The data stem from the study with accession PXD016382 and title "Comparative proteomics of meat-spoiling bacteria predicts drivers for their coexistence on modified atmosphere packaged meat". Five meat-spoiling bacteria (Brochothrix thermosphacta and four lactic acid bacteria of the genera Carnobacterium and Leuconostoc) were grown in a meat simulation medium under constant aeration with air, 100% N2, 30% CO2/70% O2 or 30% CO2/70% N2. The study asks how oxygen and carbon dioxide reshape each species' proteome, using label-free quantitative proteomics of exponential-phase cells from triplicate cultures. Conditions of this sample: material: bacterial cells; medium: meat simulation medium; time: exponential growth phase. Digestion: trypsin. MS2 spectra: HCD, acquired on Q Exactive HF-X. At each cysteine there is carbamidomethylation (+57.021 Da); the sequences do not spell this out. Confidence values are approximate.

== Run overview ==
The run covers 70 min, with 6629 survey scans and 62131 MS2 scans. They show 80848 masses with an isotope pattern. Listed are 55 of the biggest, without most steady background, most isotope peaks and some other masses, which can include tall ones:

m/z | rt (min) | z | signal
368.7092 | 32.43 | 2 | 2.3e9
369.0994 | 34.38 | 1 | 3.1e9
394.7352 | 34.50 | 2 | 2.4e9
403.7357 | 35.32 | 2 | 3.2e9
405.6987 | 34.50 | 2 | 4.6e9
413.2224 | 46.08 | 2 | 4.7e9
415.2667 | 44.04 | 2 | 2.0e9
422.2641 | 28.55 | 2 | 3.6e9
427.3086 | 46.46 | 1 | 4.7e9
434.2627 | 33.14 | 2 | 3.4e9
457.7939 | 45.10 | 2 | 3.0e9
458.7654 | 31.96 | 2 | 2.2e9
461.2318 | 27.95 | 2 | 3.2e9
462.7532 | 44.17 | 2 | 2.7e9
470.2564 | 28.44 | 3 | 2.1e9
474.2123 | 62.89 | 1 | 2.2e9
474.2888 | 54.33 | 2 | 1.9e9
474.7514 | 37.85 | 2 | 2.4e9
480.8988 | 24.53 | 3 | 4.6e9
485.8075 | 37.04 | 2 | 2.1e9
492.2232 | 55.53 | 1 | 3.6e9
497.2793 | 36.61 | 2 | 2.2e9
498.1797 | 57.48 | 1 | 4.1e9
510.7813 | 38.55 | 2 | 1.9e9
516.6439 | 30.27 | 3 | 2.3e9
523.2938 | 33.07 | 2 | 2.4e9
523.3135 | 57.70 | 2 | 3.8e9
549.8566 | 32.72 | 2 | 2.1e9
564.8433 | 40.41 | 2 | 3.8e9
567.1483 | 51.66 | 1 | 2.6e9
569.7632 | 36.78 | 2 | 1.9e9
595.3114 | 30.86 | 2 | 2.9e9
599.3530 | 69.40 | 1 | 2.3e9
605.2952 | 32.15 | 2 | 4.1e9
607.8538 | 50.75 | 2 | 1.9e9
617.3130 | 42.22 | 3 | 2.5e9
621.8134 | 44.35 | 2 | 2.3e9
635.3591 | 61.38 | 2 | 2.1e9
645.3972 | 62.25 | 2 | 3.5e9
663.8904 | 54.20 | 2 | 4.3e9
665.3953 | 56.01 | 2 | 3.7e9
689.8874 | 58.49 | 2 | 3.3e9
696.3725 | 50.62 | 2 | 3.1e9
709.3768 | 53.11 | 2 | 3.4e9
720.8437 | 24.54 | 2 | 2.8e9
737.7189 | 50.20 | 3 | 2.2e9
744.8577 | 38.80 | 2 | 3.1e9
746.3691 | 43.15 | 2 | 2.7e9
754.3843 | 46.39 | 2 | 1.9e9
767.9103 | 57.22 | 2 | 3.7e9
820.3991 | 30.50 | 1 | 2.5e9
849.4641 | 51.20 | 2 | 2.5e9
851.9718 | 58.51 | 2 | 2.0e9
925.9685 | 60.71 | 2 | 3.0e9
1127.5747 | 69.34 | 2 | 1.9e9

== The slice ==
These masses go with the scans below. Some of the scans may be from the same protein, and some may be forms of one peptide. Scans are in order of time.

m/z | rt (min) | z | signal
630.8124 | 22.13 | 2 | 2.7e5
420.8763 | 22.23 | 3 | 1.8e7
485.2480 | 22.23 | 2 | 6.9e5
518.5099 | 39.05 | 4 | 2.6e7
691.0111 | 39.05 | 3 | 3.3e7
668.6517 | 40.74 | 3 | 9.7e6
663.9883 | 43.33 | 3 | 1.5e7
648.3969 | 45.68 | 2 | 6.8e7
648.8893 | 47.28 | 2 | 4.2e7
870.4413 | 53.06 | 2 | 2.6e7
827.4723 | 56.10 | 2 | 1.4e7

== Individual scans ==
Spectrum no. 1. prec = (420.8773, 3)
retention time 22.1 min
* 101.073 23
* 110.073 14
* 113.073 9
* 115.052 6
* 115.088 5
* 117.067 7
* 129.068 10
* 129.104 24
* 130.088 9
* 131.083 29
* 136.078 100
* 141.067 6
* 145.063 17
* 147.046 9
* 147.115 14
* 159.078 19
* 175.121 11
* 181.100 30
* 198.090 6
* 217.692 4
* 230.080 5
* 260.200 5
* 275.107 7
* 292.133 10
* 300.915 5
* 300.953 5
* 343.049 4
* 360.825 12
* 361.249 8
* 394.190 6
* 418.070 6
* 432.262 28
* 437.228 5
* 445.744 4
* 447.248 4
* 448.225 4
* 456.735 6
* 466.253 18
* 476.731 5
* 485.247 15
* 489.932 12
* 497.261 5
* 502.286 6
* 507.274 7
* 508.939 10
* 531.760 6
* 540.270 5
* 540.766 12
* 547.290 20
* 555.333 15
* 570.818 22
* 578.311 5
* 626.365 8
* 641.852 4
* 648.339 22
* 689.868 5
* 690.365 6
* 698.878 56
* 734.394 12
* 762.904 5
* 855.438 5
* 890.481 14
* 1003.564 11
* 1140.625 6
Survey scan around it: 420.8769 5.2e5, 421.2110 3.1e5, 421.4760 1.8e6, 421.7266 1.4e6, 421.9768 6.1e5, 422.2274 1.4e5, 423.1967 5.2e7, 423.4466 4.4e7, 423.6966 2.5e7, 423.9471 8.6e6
Interpreted peaks:
101.073  imm Q
110.073  imm H
129.104  y1-H2O
130.088  y1-NH3
136.078  imm Y
147.115  y1
230.080  int GGD
260.200  y2
275.107  b2-NH3
292.133  b2
361.249  y3
448.225  y9-NH3++
456.735  y9++
476.731  y10-NH3++
485.247  y10++
540.270  y11-H2O++
540.766  y11-NH3++
555.333  y5
626.365  y6
855.438  y8
Hits:
1. YQGGDNAGHTIK, very high
Source protein: Adenylosuccinate synthetase (purA, A0AAW9K7M9)

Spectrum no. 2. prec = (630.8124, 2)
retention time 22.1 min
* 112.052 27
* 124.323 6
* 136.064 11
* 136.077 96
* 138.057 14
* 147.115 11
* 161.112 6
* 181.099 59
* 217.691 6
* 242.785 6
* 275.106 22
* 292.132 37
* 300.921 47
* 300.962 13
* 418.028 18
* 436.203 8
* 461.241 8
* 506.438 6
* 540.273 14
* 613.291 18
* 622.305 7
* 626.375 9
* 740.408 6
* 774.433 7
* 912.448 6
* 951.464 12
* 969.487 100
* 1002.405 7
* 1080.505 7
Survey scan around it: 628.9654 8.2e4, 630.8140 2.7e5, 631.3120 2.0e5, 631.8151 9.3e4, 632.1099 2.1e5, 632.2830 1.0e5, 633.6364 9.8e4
Same neutral mass as scan 1, in a different charge state and at about the same time. Shared peaks include scan 1's b2, y1 and y6.
Interpreted peaks:
136.077  imm Y
147.115  y1
275.106  b2-NH3
292.132  b2
540.273  y11-H2O++
626.375  y6
740.408  y7
951.464  y10-H2O
969.487  y10
Hits:
1. YQGGDNAGHTIK, high
Source protein: Adenylosuccinate synthetase (purA, A0AAW9K7M9)

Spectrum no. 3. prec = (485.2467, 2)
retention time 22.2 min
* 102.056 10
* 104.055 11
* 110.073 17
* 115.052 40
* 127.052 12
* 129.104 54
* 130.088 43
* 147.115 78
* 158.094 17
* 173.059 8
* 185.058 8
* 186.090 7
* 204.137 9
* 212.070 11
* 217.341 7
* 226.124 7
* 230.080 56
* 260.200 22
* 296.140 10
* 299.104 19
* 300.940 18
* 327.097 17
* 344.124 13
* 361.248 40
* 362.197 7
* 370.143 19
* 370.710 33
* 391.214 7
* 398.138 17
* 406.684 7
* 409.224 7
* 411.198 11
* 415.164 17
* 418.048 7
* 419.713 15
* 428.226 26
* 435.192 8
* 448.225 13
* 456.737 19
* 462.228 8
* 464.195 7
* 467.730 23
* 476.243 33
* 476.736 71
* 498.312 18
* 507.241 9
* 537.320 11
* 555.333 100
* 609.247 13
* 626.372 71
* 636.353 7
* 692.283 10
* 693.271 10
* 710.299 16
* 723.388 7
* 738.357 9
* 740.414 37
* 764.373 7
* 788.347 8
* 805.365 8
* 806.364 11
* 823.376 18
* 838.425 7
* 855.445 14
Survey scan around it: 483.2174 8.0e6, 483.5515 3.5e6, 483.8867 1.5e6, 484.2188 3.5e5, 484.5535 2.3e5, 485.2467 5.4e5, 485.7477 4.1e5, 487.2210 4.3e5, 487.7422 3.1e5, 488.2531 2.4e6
Relative to scan 1, the neutral mass is about 291.13 Da lighter. The two peak together, so the shorter may have broken off the longer in the ion source. The peaks in common include scan 1's y1, y2, y3, y5, y6, y8 and y9++.
Interpreted peaks:
110.073  imm H
115.052  b2
129.104  y1-H2O
130.088  y1-NH3
147.115  y1
158.094  int NA-CO
173.059  int GD
186.090  int NA
212.070  b3-H2O
230.080  b3
260.200  y2
296.140  int GHT
327.097  b4-NH3
344.124  b4
361.248  y3
362.197  y7-NH3++
370.710  y7++
398.138  b5-NH3
409.224  int GHTI
415.164  b5
419.713  y8-NH3++
428.226  y8++
448.225  y9-NH3++
456.737  y9++
476.243  p-H2O++
476.736  p-NH3++
498.312  y4
537.320  y5-H2O
555.333  y5
609.247  b7
626.372  y6
692.283  b8-H2O
693.271  b8-NH3
710.299  b8
723.388  y7-NH3
740.414  y7
805.365  b9-H2O
806.364  b9-NH3
823.376  b9
838.425  y8-NH3
855.445  y8
Hits:
1. GGDNAGHTIK, very high
Source protein: Adenylosuccinate synthetase (purA, A0AAW9K7M9)

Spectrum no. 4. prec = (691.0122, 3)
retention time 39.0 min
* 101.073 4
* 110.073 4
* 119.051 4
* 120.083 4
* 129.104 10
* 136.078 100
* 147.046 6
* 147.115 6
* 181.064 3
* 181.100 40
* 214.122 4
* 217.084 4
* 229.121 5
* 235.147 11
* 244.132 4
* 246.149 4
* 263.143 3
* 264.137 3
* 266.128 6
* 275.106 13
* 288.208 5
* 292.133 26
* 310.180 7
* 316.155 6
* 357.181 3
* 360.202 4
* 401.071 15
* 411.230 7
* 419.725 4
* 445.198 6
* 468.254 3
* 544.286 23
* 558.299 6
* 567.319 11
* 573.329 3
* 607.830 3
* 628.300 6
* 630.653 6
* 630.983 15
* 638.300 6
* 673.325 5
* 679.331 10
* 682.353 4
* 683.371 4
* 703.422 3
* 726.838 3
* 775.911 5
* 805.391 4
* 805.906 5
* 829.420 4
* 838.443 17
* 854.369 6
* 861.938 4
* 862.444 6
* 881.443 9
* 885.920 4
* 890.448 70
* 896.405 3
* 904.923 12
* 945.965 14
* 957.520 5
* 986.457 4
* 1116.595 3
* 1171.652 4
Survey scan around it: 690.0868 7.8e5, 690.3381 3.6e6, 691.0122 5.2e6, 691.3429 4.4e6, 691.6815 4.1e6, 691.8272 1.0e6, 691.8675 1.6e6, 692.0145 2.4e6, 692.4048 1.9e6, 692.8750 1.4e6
Compared with scan 1, the neutral mass is about 810.40 Da heavier. Recurring here: scan 1's b2 and y1. Moved by the same mass, divided by the ion's charge: scan 1's y3 to 1171.652 (y10 here), y9++ to 861.938 (y16++ here), y10++ to 890.448 (y17++ here).
Interpreted peaks:
101.073  imm Q
110.073  imm H
120.083  imm F
129.104  y1-H2O
136.078  imm Y
147.115  y1
264.137  a2
266.128  int AGH
275.106  b2-NH3
292.133  b2
310.180  y2
411.230  y3
567.319  y5
682.353  y6
683.371  y12++
775.911  y14++
829.420  y7
861.938  y16++
862.444  y16++ iso1
881.443  y17-H2O++
890.448  y17++
945.965  y18-NH3++
957.520  y8
1171.652  y10
Hits:
1. YQGGDNAGHTIKFDGVTYK, very high
Source protein: Adenylosuccinate synthetase (purA, A0AAW9K7M9)

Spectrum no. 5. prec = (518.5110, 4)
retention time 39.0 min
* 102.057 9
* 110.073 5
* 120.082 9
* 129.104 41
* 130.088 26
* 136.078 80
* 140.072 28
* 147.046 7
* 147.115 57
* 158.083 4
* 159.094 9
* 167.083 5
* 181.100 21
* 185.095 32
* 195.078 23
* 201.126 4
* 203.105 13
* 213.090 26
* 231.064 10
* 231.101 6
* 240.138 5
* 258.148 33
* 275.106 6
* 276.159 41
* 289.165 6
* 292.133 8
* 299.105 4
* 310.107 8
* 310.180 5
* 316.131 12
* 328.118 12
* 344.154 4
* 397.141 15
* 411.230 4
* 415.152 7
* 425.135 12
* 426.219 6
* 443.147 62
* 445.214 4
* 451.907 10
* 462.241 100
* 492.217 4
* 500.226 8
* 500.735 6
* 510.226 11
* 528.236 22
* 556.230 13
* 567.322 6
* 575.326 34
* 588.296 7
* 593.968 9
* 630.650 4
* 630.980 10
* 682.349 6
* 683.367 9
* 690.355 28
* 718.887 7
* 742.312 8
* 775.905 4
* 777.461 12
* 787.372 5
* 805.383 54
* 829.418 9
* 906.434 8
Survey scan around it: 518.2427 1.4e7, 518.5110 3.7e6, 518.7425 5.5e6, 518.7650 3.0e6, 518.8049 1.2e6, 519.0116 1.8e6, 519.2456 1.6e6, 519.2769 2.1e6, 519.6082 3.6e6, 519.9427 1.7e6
Same neutral mass as scan 4, in a different charge state and at about the same time. The peaks in common include that scan's y1, y2, y3, y5, y6, y7, y12++ and y14++.
Interpreted peaks:
110.073  imm H
120.082  imm F
129.104  y1-H2O
130.088  y1-NH3
136.078  imm Y
147.115  y1
240.138  int GVT-H2O
258.148  int GVT
275.106  b2-NH3
292.133  b2
310.180  y2
411.230  y3
567.322  y5
593.968  y17+++
682.349  y6
683.367  y12++
718.887  y13++
775.905  y14++
829.418  y7
Hits:
1. YQGGDNAGHTIKFDGVTYK, very high
Source protein: Adenylosuccinate synthetase (purA, A0AAW9K7M9)

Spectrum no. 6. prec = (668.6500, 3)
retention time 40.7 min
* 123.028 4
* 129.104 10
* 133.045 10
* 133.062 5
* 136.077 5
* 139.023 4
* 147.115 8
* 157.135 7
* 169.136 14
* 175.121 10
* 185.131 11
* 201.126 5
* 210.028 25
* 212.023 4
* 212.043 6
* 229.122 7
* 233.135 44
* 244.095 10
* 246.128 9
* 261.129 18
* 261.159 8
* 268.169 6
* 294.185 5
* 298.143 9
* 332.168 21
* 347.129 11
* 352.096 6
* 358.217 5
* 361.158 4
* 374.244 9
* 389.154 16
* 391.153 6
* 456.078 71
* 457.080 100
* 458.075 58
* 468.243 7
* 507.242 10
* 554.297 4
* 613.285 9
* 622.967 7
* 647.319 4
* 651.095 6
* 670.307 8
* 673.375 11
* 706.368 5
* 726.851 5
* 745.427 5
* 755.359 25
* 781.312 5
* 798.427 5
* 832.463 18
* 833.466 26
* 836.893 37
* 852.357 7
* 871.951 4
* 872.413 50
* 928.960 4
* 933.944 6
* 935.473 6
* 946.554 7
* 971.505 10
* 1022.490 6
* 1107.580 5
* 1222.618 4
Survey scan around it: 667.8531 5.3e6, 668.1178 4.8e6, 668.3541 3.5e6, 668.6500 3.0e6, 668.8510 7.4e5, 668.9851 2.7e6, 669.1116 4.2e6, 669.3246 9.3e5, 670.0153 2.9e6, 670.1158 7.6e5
Interpreted peaks:
136.077  imm Y
175.121  y1
233.135  a2
261.129  b2
268.169  b3-CH4SO
332.168  b3
507.242  y8++
613.285  y10++
647.319  p-CH4SO+++
670.307  y11++
726.851  y12++
755.359  y13++
836.893  y14++
872.413  y15++
928.960  y16++
Hits:
1. M[Oxidation]IAYGLNPDTTYSDRDR, very high
Source protein: Putative pyruvate, phosphate dikinase regulatory protein (RAK27_04905, A0AAW9K6T9)

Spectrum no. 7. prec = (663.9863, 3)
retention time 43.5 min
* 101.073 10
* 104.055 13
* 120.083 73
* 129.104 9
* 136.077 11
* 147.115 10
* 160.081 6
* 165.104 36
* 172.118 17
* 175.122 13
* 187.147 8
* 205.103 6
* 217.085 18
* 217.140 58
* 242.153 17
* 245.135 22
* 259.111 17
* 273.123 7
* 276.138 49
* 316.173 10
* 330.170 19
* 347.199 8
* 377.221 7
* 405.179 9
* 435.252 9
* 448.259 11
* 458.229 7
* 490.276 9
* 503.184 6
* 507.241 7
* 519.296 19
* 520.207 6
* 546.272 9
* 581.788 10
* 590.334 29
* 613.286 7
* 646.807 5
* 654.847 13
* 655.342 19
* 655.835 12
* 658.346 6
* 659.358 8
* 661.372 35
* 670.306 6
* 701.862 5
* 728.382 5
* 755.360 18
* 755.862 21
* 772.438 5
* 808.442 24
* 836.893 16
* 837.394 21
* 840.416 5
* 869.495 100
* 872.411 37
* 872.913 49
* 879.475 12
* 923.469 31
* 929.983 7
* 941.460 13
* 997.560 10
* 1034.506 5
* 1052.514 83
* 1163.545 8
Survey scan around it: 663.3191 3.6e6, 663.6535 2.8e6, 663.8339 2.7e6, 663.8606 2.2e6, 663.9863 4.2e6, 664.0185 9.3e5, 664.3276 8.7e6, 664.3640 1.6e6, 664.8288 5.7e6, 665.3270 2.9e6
Interpreted peaks:
104.055  imm M
136.077  imm Y
175.122  y1
217.140  a2
245.135  b2
273.123  y2-NH3
316.173  b3
507.241  y8++
613.286  y10++
670.306  y11++
755.360  y13++
755.862  y13++ iso1
836.893  y14++
837.394  y14++ iso1
872.411  y15++
872.913  y15++ iso1
Hits:
1. MIAYGLNPDTTYSDRDR isolated at M+2, high
Source protein: Putative pyruvate, phosphate dikinase regulatory protein (RAK27_04905, A0AAW9K6T9)

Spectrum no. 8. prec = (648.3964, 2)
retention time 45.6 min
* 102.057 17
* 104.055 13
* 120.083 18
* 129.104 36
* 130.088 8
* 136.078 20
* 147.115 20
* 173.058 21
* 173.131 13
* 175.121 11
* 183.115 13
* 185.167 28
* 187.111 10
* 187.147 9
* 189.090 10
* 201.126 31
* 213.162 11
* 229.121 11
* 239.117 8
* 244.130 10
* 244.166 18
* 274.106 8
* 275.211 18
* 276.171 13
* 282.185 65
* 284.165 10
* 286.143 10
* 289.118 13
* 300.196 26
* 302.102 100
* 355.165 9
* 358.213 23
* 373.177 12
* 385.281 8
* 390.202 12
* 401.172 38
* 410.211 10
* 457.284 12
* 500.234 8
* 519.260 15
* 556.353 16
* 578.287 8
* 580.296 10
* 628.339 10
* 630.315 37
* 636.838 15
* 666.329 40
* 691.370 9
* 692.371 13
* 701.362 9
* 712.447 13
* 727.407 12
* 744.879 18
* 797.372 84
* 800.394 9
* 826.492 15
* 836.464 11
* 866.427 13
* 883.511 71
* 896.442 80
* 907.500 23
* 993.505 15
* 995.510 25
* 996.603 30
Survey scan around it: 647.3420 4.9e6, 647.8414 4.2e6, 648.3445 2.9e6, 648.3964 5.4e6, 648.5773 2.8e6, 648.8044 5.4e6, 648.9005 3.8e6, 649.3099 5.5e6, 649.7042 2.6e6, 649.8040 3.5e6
Interpreted peaks:
129.104  y1-H2O
130.088  y1-NH3
147.115  y1
173.131  a2
183.115  b2-H2O
201.126  b2
244.166  y2
282.185  b3-H2O
300.196  b3
358.213  y3
457.284  y4
556.353  y5
712.447  y7
826.492  y8
883.511  y9
996.603  y10
Hits:
1. ISVIGNGVVVNPK, very high
Source protein: Adenylosuccinate synthetase (purA, A0AAW9K7M9)
Likely co-fragmented peptide: DGEVVMFENTR [z=2] - b2 173.058, y1 175.121, y2 276.171, b3 302.102, b4 401.172, y4 519.260, y5 666.329, y6 797.372, y7 896.442, y8 995.510

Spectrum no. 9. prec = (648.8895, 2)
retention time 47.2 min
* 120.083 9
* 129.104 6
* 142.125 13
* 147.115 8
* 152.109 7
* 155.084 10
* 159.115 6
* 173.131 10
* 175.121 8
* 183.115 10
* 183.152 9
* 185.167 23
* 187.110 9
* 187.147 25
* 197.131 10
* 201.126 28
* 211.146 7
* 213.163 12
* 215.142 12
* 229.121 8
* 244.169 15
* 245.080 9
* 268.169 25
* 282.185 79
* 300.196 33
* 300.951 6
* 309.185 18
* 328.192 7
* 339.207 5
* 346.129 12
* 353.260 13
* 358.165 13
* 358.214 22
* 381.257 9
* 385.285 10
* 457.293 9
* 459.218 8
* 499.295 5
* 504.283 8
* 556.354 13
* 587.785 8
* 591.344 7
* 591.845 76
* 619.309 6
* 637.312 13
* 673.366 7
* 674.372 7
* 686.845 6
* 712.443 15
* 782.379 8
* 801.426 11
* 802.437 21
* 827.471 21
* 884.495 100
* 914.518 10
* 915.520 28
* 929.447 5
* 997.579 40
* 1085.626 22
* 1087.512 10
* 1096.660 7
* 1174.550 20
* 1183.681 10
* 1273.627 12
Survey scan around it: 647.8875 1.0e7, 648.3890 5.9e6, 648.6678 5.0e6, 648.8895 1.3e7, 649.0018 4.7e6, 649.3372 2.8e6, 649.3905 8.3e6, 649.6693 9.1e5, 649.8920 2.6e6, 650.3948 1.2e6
Against scan 8, the neutral mass is about 0.99 Da heavier. Shared peaks include scan 8's b2, b3, y1, y2, y3, y5 and y7. Shifted by that mass: that scan's y8 to 827.471, y9 to 884.495, y10 to 997.579.
Interpreted peaks:
129.104  y1-H2O
147.115  y1
159.115  int SV-CO
173.131  a2
183.115  b2-H2O
185.167  int VI-CO
187.110  int SV
201.126  b2
213.163  int VI
244.169  y2
282.185  b3-H2O
300.196  b3
358.214  y3
499.295  y10++
556.354  y5
712.443  y7
827.471  y8
884.495  y9
997.579  y10
1096.660  y11
1183.681  y12
Hits:
1. ISVIGN[Deamidated]GVVVNPK, very high
Source protein: Adenylosuccinate synthetase (purA, A0AAW9K7M9)

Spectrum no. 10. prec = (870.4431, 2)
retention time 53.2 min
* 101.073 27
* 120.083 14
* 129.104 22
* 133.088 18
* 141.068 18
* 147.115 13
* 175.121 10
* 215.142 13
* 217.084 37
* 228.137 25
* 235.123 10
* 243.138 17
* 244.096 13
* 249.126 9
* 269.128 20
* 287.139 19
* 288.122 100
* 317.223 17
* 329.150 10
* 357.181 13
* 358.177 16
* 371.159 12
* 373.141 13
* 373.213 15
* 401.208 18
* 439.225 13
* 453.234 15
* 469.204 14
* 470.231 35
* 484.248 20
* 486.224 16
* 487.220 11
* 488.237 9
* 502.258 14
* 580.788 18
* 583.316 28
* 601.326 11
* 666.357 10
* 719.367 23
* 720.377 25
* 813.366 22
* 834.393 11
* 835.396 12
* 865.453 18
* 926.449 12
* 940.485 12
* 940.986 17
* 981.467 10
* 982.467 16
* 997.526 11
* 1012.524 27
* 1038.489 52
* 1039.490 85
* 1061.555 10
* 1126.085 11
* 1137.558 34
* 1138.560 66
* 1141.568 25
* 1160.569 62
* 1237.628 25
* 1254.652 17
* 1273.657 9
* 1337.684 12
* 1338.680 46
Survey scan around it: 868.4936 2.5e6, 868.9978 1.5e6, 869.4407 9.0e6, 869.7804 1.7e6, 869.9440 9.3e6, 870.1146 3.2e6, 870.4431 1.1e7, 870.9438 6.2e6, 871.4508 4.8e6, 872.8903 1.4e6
Interpreted peaks:
101.073  imm Q
120.083  imm F
129.104  y1-H2O
147.115  y1
228.137  b2
357.181  b3
439.225  y3
469.204  b4-NH3
486.224  b4
666.357  y5
865.453  y7
1012.524  y8
1141.568  y9
1237.628  y10-NH3
1254.652  y10
Hits:
1. INEELEFAQNLYEK, very high
Source protein: Putative pyruvate, phosphate dikinase regulatory protein (RAK27_04905, A0AAW9K6T9)
Likely co-fragmented peptide: TDAITVVGFDGTEDGLK [z=2] - b2 217.084, b3 288.122, y3 317.223, b4 401.208, b5 502.258, b6 601.326, y7 719.367, y8 834.393, y9 981.467, y10 1038.489, y11 1137.558, y13 1337.684

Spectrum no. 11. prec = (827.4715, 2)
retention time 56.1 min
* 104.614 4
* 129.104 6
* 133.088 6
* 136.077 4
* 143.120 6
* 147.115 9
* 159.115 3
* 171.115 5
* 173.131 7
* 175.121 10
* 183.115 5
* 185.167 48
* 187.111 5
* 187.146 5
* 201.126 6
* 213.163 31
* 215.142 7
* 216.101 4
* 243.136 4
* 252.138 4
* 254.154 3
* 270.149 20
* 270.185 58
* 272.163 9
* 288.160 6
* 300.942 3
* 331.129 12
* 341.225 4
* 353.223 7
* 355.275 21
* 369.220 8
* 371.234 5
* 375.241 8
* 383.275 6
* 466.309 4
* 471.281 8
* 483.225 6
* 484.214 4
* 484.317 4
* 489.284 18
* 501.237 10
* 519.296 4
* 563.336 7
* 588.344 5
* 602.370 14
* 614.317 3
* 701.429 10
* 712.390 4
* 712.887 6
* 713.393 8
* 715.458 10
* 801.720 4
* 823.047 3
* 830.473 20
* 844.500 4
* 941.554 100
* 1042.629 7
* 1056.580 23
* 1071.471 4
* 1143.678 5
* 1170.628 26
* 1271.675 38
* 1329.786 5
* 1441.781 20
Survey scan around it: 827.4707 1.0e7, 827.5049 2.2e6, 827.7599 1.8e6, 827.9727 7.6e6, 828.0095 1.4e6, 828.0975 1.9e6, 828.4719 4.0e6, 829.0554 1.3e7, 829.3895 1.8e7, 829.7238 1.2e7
Interpreted peaks:
143.120  int GL-CO
171.115  int GL
173.131  int SI-CO
175.121  y1
183.115  int SI-H2O
185.167  a2
187.146  int LT-CO
201.126  int SI
213.163  b2
215.142  int LT
216.101  int TN
243.136  int EL
254.154  int GLT-H2O
270.185  b3
272.163  int GLT
331.129  int TND
341.225  int LLN
371.234  int VGLT
375.241  y3
466.309  b5-H2O
471.281  y8++
484.317  b5
489.284  y4
602.370  y5
712.390  y13-H2O++
712.887  y13-NH3++
713.393  b7
715.458  y6
844.500  y7
941.554  y8
1056.580  y9
1170.628  y10
1271.675  y11
1441.781  y13
Hits:
1. IVGLTNDPELLNSIR, very high
Source protein: Putative pyruvate, phosphate dikinase regulatory protein (RAK27_04905, A0AAW9K6T9)

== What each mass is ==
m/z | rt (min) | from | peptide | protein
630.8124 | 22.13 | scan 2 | YQGGDNAGHTIK | purA
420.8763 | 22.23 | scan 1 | YQGGDNAGHTIK | purA
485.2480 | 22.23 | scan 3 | GGDNAGHTIK | purA
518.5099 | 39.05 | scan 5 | YQGGDNAGHTIKFDGVTYK | purA
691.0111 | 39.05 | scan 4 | YQGGDNAGHTIKFDGVTYK | purA
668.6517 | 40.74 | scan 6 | M[Oxidation]IAYGLNPDTTYSDRDR | Putative pyruvate, phosphate dikinase regulatory protein (A0AAW9K6T9)
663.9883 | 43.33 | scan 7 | MIAYGLNPDTTYSDRDR isolated at M+2 | Putative pyruvate, phosphate dikinase regulatory protein (A0AAW9K6T9)
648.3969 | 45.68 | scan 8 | ISVIGNGVVVNPK | purA
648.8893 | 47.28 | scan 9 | ISVIGN[Deamidated]GVVVNPK | purA
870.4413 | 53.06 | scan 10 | INEELEFAQNLYEK | Putative pyruvate, phosphate dikinase regulatory protein (A0AAW9K6T9)
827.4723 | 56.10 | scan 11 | IVGLTNDPELLNSIR | Putative pyruvate, phosphate dikinase regulatory protein (A0AAW9K6T9)

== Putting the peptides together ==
- Scans 1, 2, 3, 4, 5, 8 and 9: 4 peptides of Adenylosuccinate synthetase (purA, A0AAW9K7M9). These scans cover residues 33-51 and 65-77 of its 430 residues.
- Scans 6, 7, 10 and 11: 3 peptides of Putative pyruvate, phosphate dikinase regulatory protein (RAK27_04905, A0AAW9K6T9). These scans cover residues 195-209 and 213-243 of its 276 residues.